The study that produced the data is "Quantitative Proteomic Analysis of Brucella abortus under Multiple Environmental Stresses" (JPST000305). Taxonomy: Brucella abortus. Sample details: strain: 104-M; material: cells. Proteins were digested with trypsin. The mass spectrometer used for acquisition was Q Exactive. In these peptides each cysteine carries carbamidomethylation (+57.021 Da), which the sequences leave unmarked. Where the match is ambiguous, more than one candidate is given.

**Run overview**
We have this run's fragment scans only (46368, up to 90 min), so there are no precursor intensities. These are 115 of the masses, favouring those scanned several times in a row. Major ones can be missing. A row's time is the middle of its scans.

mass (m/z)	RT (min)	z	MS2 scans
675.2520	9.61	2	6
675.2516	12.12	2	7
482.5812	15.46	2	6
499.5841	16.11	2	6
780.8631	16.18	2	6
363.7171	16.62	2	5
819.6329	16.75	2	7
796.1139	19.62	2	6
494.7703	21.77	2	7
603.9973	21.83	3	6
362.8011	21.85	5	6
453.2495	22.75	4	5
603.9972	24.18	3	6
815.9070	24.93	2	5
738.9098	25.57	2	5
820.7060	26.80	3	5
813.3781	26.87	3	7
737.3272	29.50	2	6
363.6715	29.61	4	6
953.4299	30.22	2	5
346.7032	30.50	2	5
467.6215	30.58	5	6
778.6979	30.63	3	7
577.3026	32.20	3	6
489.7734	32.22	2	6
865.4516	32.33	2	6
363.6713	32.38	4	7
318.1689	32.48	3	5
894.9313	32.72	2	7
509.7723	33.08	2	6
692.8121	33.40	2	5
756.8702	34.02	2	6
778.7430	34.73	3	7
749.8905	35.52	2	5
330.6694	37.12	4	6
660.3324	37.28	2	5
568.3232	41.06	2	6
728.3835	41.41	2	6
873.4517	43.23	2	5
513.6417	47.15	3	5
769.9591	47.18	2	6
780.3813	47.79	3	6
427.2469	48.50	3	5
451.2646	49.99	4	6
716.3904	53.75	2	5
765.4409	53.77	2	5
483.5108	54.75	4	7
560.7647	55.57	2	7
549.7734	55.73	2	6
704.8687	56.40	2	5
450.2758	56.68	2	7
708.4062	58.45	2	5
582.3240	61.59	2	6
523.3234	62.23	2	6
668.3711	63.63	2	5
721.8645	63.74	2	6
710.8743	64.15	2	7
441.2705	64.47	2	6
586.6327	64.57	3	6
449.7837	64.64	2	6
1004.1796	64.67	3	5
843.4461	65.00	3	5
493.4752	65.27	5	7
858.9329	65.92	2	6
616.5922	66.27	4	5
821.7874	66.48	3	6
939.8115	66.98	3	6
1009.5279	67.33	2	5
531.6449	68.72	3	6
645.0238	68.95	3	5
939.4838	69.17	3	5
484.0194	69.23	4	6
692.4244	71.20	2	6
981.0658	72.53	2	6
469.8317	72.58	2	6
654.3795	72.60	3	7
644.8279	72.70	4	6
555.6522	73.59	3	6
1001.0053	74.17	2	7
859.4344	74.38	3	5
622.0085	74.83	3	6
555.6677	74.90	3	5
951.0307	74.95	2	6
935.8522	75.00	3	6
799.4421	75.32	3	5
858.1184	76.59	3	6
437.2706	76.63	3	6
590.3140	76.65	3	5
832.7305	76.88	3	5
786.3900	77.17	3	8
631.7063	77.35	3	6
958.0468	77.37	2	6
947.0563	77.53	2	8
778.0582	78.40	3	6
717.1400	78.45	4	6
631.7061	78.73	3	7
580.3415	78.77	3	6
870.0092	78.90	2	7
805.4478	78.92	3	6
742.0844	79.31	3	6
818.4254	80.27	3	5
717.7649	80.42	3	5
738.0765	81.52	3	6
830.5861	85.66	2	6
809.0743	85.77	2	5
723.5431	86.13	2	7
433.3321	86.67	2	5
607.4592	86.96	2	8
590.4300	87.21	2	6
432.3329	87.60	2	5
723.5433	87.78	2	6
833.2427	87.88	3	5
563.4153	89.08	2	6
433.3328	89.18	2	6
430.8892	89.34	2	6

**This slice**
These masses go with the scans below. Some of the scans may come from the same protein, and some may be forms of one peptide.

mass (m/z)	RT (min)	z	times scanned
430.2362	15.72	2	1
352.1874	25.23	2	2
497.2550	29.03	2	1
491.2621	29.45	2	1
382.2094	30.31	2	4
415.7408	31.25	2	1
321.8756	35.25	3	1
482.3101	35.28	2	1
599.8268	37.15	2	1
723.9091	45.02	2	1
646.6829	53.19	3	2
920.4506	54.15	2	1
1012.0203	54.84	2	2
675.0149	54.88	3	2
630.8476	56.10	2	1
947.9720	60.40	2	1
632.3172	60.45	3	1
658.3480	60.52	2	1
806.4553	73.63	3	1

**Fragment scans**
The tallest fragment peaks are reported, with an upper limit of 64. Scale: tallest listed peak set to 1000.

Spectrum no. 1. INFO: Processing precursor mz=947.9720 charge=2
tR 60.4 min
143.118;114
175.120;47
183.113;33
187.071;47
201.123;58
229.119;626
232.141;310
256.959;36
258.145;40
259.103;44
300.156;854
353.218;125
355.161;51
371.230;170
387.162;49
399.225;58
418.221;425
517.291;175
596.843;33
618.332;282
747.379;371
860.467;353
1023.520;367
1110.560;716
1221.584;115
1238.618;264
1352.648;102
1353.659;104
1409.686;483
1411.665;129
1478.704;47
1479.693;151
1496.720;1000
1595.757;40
What each peak is: y1 = 175.120 | y2 = 232.141 | y3 = 418.221 | y4 = 517.291 | y5 = 618.332 | y6 = 747.379 | y7 = 860.467 | y8 = 1023.520 | y9 = 1110.560 | y10 = 1238.618 | y12 = 1409.686 | y13 = 1496.720 | b2 = 229.119 | b3 = 300.156 | b4 = 399.225 | y10-NH3 = 1221.584 | y13-H2O = 1478.704 | y13-NH3 = 1479.693 | a2 = 201.123 | a4 = 371.230 | DA internal = 187.071 | AVS internal = 258.145 | SGN internal = 259.103 | SGNQ internal = 387.162
Match: LDAVSGNQSYIETVWGR
Estimated confidence: almost certain, 99%
Source protein: Cell cycle response regulator CtrA (ctrA, Q9ZHS1)

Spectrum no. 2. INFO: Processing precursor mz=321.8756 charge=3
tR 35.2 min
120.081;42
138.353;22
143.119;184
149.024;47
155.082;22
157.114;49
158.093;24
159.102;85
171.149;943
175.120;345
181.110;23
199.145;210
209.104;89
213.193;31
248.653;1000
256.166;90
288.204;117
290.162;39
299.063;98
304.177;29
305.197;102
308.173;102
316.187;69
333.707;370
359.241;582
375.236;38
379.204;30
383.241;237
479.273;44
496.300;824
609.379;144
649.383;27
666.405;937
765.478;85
What each peak is: y1 = 175.120 | y2 = 288.204 | y3 = 359.241 | y4 = 496.300 | y4(2+) = 248.653 | y5 = 609.379 | y5(2+) = 305.197 | y6 = 666.405 | y6(2+) = 333.707 | y7 = 765.478 | y7(2+) = 383.241 | b2 = 199.145 | y1-NH3 = 158.093 | y4-NH3 = 479.273 | y6-NH3 = 649.383 | a2 = 171.149 | HA-CO internal = 181.110 | HA internal = 209.104 | VVG internal = 256.166 | GIH internal = 308.173
Match: VVVGIHALR
Estimated confidence: almost certain, 99%
Source protein: Oligopeptide ABC transporter, permease protein (BruAb2_0686, Q577U1)

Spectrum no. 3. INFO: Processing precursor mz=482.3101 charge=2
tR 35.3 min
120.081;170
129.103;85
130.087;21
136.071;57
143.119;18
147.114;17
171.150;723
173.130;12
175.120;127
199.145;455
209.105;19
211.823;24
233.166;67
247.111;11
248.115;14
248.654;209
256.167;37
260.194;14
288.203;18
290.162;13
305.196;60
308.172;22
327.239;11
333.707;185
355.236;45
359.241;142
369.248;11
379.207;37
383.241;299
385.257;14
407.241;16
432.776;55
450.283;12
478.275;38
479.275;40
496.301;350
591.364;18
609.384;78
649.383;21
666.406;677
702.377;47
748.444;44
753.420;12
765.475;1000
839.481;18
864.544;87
Same neutral mass as scan 2, at another charge and at about the same time. The peaks in common include scan 2's y4, y4(2+), y5, y5(2+), y6, y6(2+), y7 and y7(2+).
What each peak is: y1 = 175.120 | y2 = 288.203 | y3 = 359.241 | y4 = 496.301 | y4(2+) = 248.654 | y5 = 609.384 | y5(2+) = 305.196 | y6 = 666.406 | y6(2+) = 333.707 | y7 = 765.475 | y7(2+) = 383.241 | y8 = 864.544 | y8(2+) = 432.776 | b2 = 199.145 | b4 = 355.236 | y4-NH3 = 479.275 | y6-NH3 = 649.383 | y7-NH3 = 748.444 | a2 = 171.150 | a4 = 327.239 | HA internal = 209.105 | VVG internal = 256.167 | GIH internal = 308.172 | VVGI internal = 369.248 | GIHA internal = 379.207 | VGIH internal = 407.241
Match: VVVGIHALR
Estimated confidence: almost certain, 99%
Source protein: Oligopeptide ABC transporter, permease protein (BruAb2_0686, Q577U1)

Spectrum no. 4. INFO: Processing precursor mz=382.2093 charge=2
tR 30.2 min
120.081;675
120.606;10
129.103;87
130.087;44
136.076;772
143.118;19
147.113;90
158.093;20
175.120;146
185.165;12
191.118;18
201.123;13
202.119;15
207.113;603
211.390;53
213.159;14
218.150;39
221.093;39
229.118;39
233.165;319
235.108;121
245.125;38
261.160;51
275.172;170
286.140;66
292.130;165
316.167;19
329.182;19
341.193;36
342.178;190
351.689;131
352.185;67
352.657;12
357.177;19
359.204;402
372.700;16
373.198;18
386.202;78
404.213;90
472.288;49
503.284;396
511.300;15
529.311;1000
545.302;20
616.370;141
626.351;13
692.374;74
What each peak is: y1 = 175.120 | y3 = 359.204 | y4 = 472.288 | y5 = 529.311 | y6 = 692.374 | b2 = 235.108 | b3 = 292.130 | y1-NH3 = 158.093 | y2-NH3 = 245.125 | y3-H2O = 341.193 | y3-NH3 = 342.178 | y5-H2O = 511.300 | a2 = 207.113 | YG internal = 221.093 | immonium Y = 136.076
Match: AYGLPSR
Estimated confidence: almost certain, 99%
Source protein: Oligopeptide ABC transporter, permease protein (BruAb2_0686, Q577U1)
Further peaks fit a co-eluting peptide: FLVEGAK [z=2] - y1 = 147.113 | y2 = 218.150 | b2 = 261.160 | y3 = 275.172 | y4 = 404.213 | y5 = 503.284 | y6 = 616.370

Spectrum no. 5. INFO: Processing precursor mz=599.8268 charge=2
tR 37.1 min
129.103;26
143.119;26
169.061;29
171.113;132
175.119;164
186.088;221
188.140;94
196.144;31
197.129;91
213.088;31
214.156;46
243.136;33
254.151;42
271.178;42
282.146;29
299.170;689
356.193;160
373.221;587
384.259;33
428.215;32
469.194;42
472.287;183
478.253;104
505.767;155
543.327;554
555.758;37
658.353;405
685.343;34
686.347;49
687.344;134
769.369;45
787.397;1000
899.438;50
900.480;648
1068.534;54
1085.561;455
What each peak is: y1 = 175.119 | y3 = 373.221 | y4 = 472.287 | y5 = 543.327 | y6 = 658.353 | y7 = 787.397 | y8 = 900.480 | y10 = 1085.561 | b2 = 171.113 | b3 = 299.170 | y3-NH3 = 356.193 | y9-H2O(2+) = 505.767 | y10-NH3 = 1068.534 | b3-NH3 = 282.146 | a2 = 143.119 | a3 = 271.178 | GQ internal = 186.088 | VP internal = 197.129 | IE internal = 243.136 | GQIE internal = 428.215
Match: IGQIEDAVPTR
Estimated confidence: almost certain, 99%
Source protein: tRNA modification GTPase MnmE (mnmE, Q57AJ6)

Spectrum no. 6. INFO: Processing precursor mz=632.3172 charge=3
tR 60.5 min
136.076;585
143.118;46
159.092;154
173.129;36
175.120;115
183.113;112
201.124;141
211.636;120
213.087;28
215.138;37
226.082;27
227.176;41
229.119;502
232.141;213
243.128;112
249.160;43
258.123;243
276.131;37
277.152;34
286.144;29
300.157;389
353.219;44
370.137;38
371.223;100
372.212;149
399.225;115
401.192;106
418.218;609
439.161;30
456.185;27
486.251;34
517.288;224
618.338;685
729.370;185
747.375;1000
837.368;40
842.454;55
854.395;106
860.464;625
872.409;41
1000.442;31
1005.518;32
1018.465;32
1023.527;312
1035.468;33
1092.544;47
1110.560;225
The same neutral mass as scan 1, at another charge and at about the same time. The peaks in common include scan 1's y2, y3, y4, y5, y6, y7, y8 and y9.
What each peak is: y1 = 175.120 | y2 = 232.141 | y3 = 418.218 | y4 = 517.288 | y5 = 618.338 | y6 = 747.375 | y7 = 860.464 | y8 = 1023.527 | y9 = 1110.560 | b2 = 229.119 | b3 = 300.157 | b4 = 399.225 | b5 = 486.251 | b9 = 872.409 | b10 = 1035.468 | y3-NH3 = 401.192 | y6-H2O = 729.370 | y7-H2O = 842.454 | y8-H2O = 1005.518 | y9-H2O = 1092.544 | b9-H2O = 854.395 | a2 = 201.124 | immonium Y = 136.076 | immonium W = 159.092
Match: LDAVSGNQSYIETVWGR
Estimated confidence: almost certain, 99%
Source protein: Cell cycle response regulator CtrA (ctrA, Q9ZHS1)

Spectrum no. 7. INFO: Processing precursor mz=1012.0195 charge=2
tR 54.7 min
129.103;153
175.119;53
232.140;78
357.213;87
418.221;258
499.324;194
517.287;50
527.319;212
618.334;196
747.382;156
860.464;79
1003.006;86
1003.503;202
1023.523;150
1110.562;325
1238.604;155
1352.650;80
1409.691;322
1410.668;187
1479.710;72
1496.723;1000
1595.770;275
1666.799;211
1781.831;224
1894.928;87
Compared with scan 6, this peptide measures about 128.09 Da heavier. Shared peaks include scan 6's y2, y3, y4, y5, y6, y7, y8 and y9. Moved by the same mass: scan 6's b2 to 357.213 (b3 here), b4 to 527.319 (b5 here).
What each peak is: y1 = 175.119 | y2 = 232.140 | y3 = 418.221 | y4 = 517.287 | y5 = 618.334 | y6 = 747.382 | y7 = 860.464 | y8 = 1023.523 | y9 = 1110.562 | y10 = 1238.604 | y11 = 1352.650 | y12 = 1409.691 | y13 = 1496.723 | y14 = 1595.770 | y15 = 1666.799 | y16 = 1781.831 | y17 = 1894.928 | b3 = 357.213 | b5 = 527.319 | y13-NH3 = 1479.710 | a5 = 499.324 | prec-H2O(2+) = 1003.006 | prec-NH3(2+) = 1003.503
Match: KLDAVSGNQSYIETVWGR
Estimated confidence: almost certain, 99%
Source protein: Cell cycle response regulator CtrA (ctrA, Q9ZHS1)

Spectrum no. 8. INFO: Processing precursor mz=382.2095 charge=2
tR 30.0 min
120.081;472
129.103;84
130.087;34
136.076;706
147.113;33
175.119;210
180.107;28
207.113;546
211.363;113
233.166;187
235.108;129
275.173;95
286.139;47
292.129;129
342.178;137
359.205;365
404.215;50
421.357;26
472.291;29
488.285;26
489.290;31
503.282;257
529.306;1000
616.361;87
The same precursor as scan 4 and at about the same time. Recurring here: that scan's b2, b3, y1, y3, y4 and y5.
What each peak is: y1 = 175.119 | y3 = 359.205 | y4 = 472.291 | y5 = 529.306 | b2 = 235.108 | b3 = 292.129 | y3-NH3 = 342.178 | a2 = 207.113 | immonium Y = 136.076
Match: AYGLPSR
Estimated confidence: almost certain, 98%
Source protein: Oligopeptide ABC transporter, permease protein (BruAb2_0686, Q577U1)

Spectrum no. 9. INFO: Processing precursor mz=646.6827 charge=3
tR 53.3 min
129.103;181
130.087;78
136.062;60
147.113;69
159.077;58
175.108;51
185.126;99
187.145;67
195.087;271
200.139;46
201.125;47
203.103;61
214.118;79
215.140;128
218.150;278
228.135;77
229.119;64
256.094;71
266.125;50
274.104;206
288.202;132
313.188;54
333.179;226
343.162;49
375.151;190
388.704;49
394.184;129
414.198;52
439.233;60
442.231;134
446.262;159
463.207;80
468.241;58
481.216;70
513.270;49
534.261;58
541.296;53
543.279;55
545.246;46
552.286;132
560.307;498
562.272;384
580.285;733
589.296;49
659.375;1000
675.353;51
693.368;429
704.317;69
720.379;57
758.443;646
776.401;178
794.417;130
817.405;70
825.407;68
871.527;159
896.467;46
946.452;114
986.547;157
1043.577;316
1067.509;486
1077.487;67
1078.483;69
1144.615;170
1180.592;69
What each peak is: y1 = 147.113 | y2 = 218.150 | y3 = 333.179 | y4 = 446.262 | y5 = 560.307 | y6 = 659.375 | y7 = 758.443 | y8 = 871.527 | y9 = 986.547 | y10 = 1043.577 | y11 = 1144.615 | b2 = 195.087 | b3 = 266.125 | b4 = 394.184 | b5 = 481.216 | b6 = 580.285 | b7 = 693.368 | b8 = 794.417 | b11 = 1067.509 | b11(2+) = 534.261 | b12 = 1180.592 | b18(2+) = 896.467 | y1-H2O = 129.103 | y1-NH3 = 130.087 | y2-H2O = 200.139 | y2-NH3 = 201.125 | y5-NH3 = 543.279 | b5-H2O = 463.207 | b6-H2O = 562.272 | b7-H2O = 675.353 | b8-H2O = 776.401 | b8-H2O(2+) = 388.704 | b9-H2O(2+) = 439.233 | a6 = 552.286 | TG internal = 159.077 | TT-CO internal = 175.108 | IT-CO internal = 187.145 | TT internal = 203.103 | VN internal = 214.118 | IT internal = 215.140 | NL internal = 228.135 | DL internal = 229.119 | TGD-H2O internal = 256.094 | TGD internal = 274.104 | VVN internal = 313.188 | NLD internal = 343.162 | TTGD internal = 375.151 | NLDA internal = 414.198 | VNLD internal = 442.231
Match: GHAQSVITTGDLVVNLDAK
Estimated confidence: almost certain, 99%
Source protein: Cell cycle response regulator CtrA (ctrA, Q9ZHS1)

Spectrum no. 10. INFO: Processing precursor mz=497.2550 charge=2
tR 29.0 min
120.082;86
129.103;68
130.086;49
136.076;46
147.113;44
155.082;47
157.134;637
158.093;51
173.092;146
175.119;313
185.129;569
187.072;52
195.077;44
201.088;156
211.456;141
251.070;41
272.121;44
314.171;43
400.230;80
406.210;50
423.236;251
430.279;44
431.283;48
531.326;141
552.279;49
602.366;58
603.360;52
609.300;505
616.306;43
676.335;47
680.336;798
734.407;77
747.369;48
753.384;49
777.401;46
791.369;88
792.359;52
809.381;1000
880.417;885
What each peak is: y1 = 175.119 | y3 = 423.236 | y4 = 552.279 | y5 = 609.300 | y6 = 680.336 | y7 = 809.381 | y8 = 880.417 | b2 = 185.129 | b3 = 314.171 | y1-NH3 = 158.093 | y3-NH3 = 406.210 | y7-H2O = 791.369 | y7-NH3 = 792.359 | a2 = 157.134 | AE-CO internal = 173.092 | GE internal = 187.072 | AE internal = 201.088 | immonium F = 120.082
Match: IAEAGEFTR
Estimated confidence: almost certain, 99%
Source protein: tRNA modification GTPase MnmE (mnmE, Q57AJ6)

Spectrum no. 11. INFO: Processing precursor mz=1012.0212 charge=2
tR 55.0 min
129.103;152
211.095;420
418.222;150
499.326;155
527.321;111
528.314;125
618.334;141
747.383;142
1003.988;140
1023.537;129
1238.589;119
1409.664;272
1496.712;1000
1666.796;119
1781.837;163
The same precursor as scan 7 and at about the same time. Recurring here: that scan's y3, y5, y6, y8, y12, y13, y15 and y16.
What each peak is: y3 = 418.222 | y5 = 618.334 | y6 = 747.383 | y8 = 1023.537 | y12 = 1409.664 | y13 = 1496.712 | y15 = 1666.796 | y16 = 1781.837 | b5 = 527.321 | a5 = 499.326
Match: KLDAVSGNQSYIETVWGR
Estimated confidence: highly likely, 90%
Source protein: Cell cycle response regulator CtrA (ctrA, Q9ZHS1)

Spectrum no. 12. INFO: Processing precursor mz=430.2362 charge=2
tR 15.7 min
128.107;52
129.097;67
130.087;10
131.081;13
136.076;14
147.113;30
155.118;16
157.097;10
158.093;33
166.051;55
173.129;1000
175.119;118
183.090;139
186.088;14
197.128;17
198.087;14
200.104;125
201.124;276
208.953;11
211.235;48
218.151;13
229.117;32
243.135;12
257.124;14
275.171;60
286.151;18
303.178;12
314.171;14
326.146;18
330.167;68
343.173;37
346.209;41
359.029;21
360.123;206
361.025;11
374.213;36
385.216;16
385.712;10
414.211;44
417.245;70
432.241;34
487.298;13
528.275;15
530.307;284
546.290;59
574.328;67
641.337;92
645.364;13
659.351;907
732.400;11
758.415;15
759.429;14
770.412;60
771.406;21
What each peak is: y1 = 175.119 | y2 = 303.178 | y5 = 530.307 | y6 = 659.351 | y7 = 758.415 | b2 = 201.124 | b3 = 330.167 | y1-NH3 = 158.093 | y2-NH3 = 286.151 | y3-NH3 = 343.173 | y4-NH3 = 414.211 | y6-H2O = 641.337 | a2 = 173.129 | GQ internal = 186.088 | VE internal = 229.117 | AGQ internal = 257.124
Match: TVEVAGQR
Estimated confidence: almost certain, 98%
Source protein: Cell cycle response regulator CtrA (ctrA, Q9ZHS1)
Further peaks fit a co-eluting peptide: AQLEAAGAK [z=2] - y1 = 147.113 | b2 = 200.104 | y2 = 218.151 | y3 = 275.171 | y4 = 346.209 | y5 = 417.245 | y6 = 546.290

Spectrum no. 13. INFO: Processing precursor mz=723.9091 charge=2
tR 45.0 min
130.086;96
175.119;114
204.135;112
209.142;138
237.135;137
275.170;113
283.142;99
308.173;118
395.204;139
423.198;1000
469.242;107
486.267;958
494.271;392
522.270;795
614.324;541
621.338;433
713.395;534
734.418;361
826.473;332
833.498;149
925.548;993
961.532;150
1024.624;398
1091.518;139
What each peak is: y2 = 204.135 | y3 = 275.170 | y5 = 486.267 | y7 = 614.324 | y8 = 713.395 | y9 = 826.473 | y10 = 925.548 | y11 = 1024.624 | b4 = 423.198 | b5 = 522.270 | b6 = 621.338 | b7 = 734.418 | b8 = 833.498 | b10 = 961.532 | y1-NH3 = 130.086 | y5-NH3 = 469.242 | a4 = 395.204 | a5 = 494.271 | HV-CO internal = 209.142 | HV internal = 237.135 | APN internal = 283.142 | GLH internal = 308.173
Match: DGLHVVIVGAPNAGK
Estimated confidence: almost certain, 99%
Source protein: tRNA modification GTPase MnmE (mnmE, Q57AJ6)

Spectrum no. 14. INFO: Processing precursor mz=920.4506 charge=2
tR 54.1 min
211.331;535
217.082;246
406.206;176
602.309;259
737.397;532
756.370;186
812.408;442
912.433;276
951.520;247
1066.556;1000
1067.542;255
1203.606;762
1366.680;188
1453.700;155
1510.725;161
What each peak is: y4 = 406.206 | y7 = 737.397 | y9 = 951.520 | y10 = 1066.556 | y11 = 1203.606 | y11(2+) = 602.309 | y12 = 1366.680 | y13 = 1453.700 | y14 = 1510.725 | y15(2+) = 812.408 | b2 = 217.082
Match: SEIGSYHDTIFALSSGR
Estimated confidence: almost certain, 99%
Source protein: tRNA modification GTPase MnmE (mnmE, Q57AJ6)

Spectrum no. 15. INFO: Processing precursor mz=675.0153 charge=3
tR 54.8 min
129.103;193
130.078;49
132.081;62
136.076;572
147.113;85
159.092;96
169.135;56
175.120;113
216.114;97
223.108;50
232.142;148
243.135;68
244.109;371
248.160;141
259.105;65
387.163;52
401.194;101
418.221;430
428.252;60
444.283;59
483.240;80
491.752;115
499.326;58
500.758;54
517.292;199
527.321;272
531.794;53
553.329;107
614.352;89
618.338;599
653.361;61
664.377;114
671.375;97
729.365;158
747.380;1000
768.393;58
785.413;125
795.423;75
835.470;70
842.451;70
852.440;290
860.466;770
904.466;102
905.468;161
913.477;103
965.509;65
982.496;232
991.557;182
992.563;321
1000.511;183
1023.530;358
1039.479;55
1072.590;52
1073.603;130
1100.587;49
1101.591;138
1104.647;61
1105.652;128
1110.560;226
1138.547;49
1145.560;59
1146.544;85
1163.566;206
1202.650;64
The same neutral mass as scan 7, in a different charge state and at about the same time. The peaks in common include that scan's y2, y3, y4, y5, y6, y7, y8 and y9.
What each peak is: y1 = 175.120 | y2 = 232.142 | y3 = 418.221 | y4 = 517.292 | y5 = 618.338 | y6 = 747.380 | y7 = 860.466 | y8 = 1023.530 | y9 = 1110.560 | b4 = 428.252 | b5 = 527.321 | b6 = 614.352 | b7 = 671.375 | b8 = 785.413 | b9 = 913.477 | b10 = 1000.511 | b10(2+) = 500.758 | b11 = 1163.566 | y3-NH3 = 401.194 | y6-H2O = 729.365 | y7-H2O = 842.451 | b7-H2O = 653.361 | b8-NH3 = 768.393 | b10-H2O = 982.496 | b10-H2O(2+) = 491.752 | b11-H2O = 1145.560 | b11-NH3 = 1146.544 | a5 = 499.326 | WG-CO internal = 216.114 | IE internal = 243.135 | WG internal = 244.109 | SGN internal = 259.105 | SGNQ internal = 387.163 | immonium Y = 136.076 | immonium W = 159.092
Match: KLDAVSGNQSYIETVWGR
Estimated confidence: almost certain, 99%
Source protein: Cell cycle response regulator CtrA (ctrA, Q9ZHS1)

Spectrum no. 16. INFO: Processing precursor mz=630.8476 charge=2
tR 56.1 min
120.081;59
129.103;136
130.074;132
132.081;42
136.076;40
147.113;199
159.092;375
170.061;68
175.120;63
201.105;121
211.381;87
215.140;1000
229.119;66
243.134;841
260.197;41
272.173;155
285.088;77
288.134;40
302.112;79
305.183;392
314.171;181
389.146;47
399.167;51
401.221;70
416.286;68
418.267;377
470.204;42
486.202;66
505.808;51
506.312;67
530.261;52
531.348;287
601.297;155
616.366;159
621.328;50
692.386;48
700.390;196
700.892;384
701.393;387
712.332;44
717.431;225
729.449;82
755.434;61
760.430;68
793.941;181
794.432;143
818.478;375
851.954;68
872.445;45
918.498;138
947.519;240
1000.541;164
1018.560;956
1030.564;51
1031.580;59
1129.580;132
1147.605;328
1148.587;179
What each peak is: y1 = 147.113 | y3 = 305.183 | y4 = 418.267 | y5 = 531.348 | y6 = 717.431 | y7 = 818.478 | y8 = 947.519 | y9 = 1018.560 | y10 = 1147.605 | b2 = 243.134 | b3 = 314.171 | y1-H2O = 129.103 | y9-H2O = 1000.541 | b6-H2O = 712.332 | a2 = 215.140 | TW internal = 288.134 | TWL internal = 401.221 | ETWL internal = 530.261 | immonium W = 159.092
Match: IEAETWLIGTK
Estimated confidence: almost certain, 99%
Source protein: tRNA modification GTPase MnmE (mnmE, Q57AJ6)

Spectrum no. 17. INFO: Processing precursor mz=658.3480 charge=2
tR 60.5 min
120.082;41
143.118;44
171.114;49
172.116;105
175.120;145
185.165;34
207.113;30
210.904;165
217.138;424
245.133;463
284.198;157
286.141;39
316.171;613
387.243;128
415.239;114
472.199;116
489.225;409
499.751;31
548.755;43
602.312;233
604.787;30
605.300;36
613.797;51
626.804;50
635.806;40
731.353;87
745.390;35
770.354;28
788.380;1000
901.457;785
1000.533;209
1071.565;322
What each peak is: y1 = 175.120 | y4 = 489.225 | y5 = 602.312 | y6 = 731.353 | y7 = 788.380 | y8 = 901.457 | y9 = 1000.533 | y10 = 1071.565 | b2 = 245.133 | b3 = 316.171 | b4 = 415.239 | y4-NH3 = 472.199 | a2 = 217.138 | a4 = 387.243 | AV-CO internal = 143.118 | AV internal = 171.114 | LAV internal = 284.198
Match: MLAVLGELPGCR
Estimated confidence: almost certain, 99%
Source protein: tRNA modification GTPase MnmE (mnmE, Q57AJ6)

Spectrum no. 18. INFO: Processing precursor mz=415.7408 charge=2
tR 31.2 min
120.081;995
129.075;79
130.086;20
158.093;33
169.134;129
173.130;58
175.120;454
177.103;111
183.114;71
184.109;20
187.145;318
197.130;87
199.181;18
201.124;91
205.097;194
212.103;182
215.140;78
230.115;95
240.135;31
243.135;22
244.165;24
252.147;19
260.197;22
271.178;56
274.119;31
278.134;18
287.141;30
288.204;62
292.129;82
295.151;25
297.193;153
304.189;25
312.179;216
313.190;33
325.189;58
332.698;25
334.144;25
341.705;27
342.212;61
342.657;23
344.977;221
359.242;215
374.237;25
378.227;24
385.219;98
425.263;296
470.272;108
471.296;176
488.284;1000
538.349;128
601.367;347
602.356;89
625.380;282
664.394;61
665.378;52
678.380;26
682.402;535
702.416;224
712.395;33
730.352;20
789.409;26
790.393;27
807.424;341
What each peak is: y1 = 175.120 | y2 = 288.204 | y3 = 359.242 | y4 = 488.284 | y5 = 601.367 | y6 = 702.416 | b3 = 230.115 | y1-NH3 = 158.093 | y2-NH3 = 271.178 | y3-NH3 = 342.212 | y4-H2O = 470.272 | y7-H2O(2+) = 378.227 | b3-H2O = 212.103 | b4-H2O = 325.189
Match: GATIEALR
Estimated confidence: almost certain, 99%
Source protein: Oligopeptide ABC transporter, permease protein (BruAb2_0686, Q577U1)

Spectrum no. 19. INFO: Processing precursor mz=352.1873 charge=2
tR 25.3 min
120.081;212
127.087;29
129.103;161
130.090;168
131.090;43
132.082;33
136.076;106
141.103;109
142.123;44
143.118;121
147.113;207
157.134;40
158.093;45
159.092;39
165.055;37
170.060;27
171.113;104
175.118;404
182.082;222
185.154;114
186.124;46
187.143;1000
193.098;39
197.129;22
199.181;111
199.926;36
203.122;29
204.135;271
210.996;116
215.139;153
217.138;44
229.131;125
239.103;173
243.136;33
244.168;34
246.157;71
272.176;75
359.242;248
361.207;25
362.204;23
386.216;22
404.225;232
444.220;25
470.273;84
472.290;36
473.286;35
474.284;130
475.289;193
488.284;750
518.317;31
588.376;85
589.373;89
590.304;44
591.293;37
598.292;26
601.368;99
What each peak is: -
Match: no confident match

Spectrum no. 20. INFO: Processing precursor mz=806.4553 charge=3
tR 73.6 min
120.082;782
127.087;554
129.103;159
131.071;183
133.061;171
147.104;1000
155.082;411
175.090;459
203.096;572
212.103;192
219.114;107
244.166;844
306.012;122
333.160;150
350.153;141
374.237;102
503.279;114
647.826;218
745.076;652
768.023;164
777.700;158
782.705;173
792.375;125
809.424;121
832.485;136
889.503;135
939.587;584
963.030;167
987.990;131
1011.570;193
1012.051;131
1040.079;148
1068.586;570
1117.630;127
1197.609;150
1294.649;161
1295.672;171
What each peak is: y3 = 374.237 | y4 = 503.279 | y8 = 939.587 | y15(2+) = 889.503 | y16(2+) = 963.030 | y17(2+) = 1011.570 | y18(2+) = 1040.079 | y19(2+) = 1068.586 | y20(3+) = 745.076 | y1-H2O = 129.103 | PGG internal = 212.103 | immonium F = 120.082
Match: LAPGGPFDLERPIDPLILENLK
Estimated confidence: highly likely, 90%
Source protein: Oligopeptide ABC transporter, permease protein (BruAb2_0686, Q577U1)

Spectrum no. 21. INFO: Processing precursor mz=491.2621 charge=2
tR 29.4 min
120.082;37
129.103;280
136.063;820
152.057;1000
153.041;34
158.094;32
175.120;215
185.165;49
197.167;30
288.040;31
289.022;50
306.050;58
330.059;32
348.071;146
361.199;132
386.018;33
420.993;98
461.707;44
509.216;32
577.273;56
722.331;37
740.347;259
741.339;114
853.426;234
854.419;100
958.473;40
What each peak is: y1 = 175.120 | y2 = 361.199 | y4 = 577.273 | y5 = 740.347 | y6 = 853.426 | y1-NH3 = 158.094 | y5-H2O = 722.331
Match: KLYSEWR
Estimated confidence: almost certain, 99%
Source protein: tRNA modification GTPase MnmE (mnmE, Q57AJ6)

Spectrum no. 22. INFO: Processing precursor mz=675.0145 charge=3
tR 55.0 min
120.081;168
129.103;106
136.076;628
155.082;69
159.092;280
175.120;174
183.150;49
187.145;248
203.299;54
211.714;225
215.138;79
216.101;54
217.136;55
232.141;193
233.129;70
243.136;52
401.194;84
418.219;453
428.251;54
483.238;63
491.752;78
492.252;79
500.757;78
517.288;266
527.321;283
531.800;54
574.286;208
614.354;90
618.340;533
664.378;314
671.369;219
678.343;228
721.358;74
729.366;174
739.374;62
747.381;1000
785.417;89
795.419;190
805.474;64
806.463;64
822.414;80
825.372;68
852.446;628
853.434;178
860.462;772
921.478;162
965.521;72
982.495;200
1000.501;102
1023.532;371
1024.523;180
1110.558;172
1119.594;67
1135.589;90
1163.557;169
The same precursor as scan 15 and at about the same time. The peaks in common include scan 15's y2, y3, y4, y5, y6, y7, y8 and y9.
What each peak is: y1 = 175.120 | y2 = 232.141 | y3 = 418.219 | y4 = 517.288 | y5 = 618.340 | y6 = 747.381 | y7 = 860.462 | y8 = 1023.532 | y9 = 1110.558 | b4 = 428.251 | b5 = 527.321 | b6 = 614.354 | b7 = 671.369 | b8 = 785.417 | b10 = 1000.501 | b10(2+) = 500.757 | b11 = 1163.557 | y3-NH3 = 401.194 | y6-H2O = 729.366 | b10-H2O = 982.495 | b10-H2O(2+) = 491.752 | b10-NH3(2+) = 492.252 | IE-CO internal = 215.138 | IE internal = 243.136 | immonium Y = 136.076 | immonium W = 159.092
Match: KLDAVSGNQSYIETVWGR
Estimated confidence: almost certain, 99%
Source protein: Cell cycle response regulator CtrA (ctrA, Q9ZHS1)

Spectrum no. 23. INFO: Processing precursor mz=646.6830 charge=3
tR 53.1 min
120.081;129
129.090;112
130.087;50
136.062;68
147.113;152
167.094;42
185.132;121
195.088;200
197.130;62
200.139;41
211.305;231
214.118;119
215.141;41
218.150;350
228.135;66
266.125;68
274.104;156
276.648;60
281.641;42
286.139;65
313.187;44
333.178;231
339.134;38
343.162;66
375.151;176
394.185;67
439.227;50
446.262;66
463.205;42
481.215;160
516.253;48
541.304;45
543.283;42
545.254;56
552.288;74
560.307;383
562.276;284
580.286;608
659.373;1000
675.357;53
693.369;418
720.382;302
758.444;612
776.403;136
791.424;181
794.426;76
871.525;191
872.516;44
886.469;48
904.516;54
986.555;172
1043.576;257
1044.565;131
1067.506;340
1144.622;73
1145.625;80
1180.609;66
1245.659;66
The same precursor as scan 9 and at about the same time. The peaks in common include that scan's y4, y5, y6, y7, y8, y9, y10 and y11.
What each peak is: y1 = 147.113 | y2 = 218.150 | y3 = 333.178 | y3(2+) = 167.094 | y4 = 446.262 | y5 = 560.307 | y6 = 659.373 | y7 = 758.444 | y8 = 871.525 | y9 = 986.555 | y10 = 1043.576 | y11 = 1144.622 | y12 = 1245.659 | b2 = 195.088 | b3 = 266.125 | b4 = 394.185 | b5 = 481.215 | b6 = 580.286 | b7 = 693.369 | b8 = 794.426 | b11 = 1067.506 | b12 = 1180.609 | y1-NH3 = 130.087 | y2-H2O = 200.139 | y5-NH3 = 543.283 | b5-H2O = 463.205 | b6-H2O = 562.276 | b6-H2O(2+) = 281.641 | b7-H2O = 675.357 | b8-H2O = 776.403 | b9-H2O(2+) = 439.227 | a6 = 552.288 | IT-H2O internal = 197.130 | VN internal = 214.118 | IT internal = 215.141 | NL internal = 228.135 | TGD internal = 274.104 | GDL internal = 286.139 | VVN internal = 313.187 | NLD internal = 343.162 | TTGD internal = 375.151 | y11 isotope = 1145.625
Match: GHAQSVITTGDLVVNLDAK
Estimated confidence: almost certain, 99%
Source protein: Cell cycle response regulator CtrA (ctrA, Q9ZHS1)

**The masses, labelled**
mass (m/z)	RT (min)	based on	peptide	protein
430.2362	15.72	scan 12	TVEVAGQR	ctrA
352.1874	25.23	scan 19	unassigned	-
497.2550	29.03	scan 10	IAEAGEFTR	mnmE
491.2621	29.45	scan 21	KLYSEWR	mnmE
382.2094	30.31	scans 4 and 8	AYGLPSR	Oligopeptide ABC transporter, permease protein (Q577U1)
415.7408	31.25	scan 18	GATIEALR	Oligopeptide ABC transporter, permease protein (Q577U1)
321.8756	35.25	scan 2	VVVGIHALR	Oligopeptide ABC transporter, permease protein (Q577U1)
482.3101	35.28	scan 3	VVVGIHALR	Oligopeptide ABC transporter, permease protein (Q577U1)
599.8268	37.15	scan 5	IGQIEDAVPTR	mnmE
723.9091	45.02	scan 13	DGLHVVIVGAPNAGK	mnmE
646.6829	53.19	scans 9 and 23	GHAQSVITTGDLVVNLDAK	ctrA
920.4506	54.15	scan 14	SEIGSYHDTIFALSSGR	mnmE
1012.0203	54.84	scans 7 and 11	KLDAVSGNQSYIETVWGR	ctrA
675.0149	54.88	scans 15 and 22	KLDAVSGNQSYIETVWGR	ctrA
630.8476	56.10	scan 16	IEAETWLIGTK	mnmE
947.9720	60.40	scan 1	LDAVSGNQSYIETVWGR	ctrA
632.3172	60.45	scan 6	LDAVSGNQSYIETVWGR	ctrA
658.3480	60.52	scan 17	MLAVLGELPGCR	mnmE
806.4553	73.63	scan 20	LAPGGPFDLERPIDPLILENLK	Oligopeptide ABC transporter, permease protein (Q577U1)

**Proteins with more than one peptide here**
- Scans 1, 6, 7, 9, 11, 12, 15, 22 and 23: 4 peptides of Cell cycle response regulator CtrA (ctrA, Q9ZHS1). These scans cover residues 121-147 and 200-217 of its 232 residues.
- Scans 2, 3, 4, 8, 18 and 20: 4 peptides of Oligopeptide ABC transporter, permease protein (BruAb2_0686, Q577U1). These scans cover residues 29-50, 195-202 and 211-226 of its 307 residues.
- Scans 5, 10, 13, 14, 16, 17 and 21: 7 peptides of tRNA modification GTPase MnmE (mnmE, Q57AJ6). These scans cover residues 2-18, 97-117, 158-164, 220-234, 321-331 and 369-379 of its 442 residues.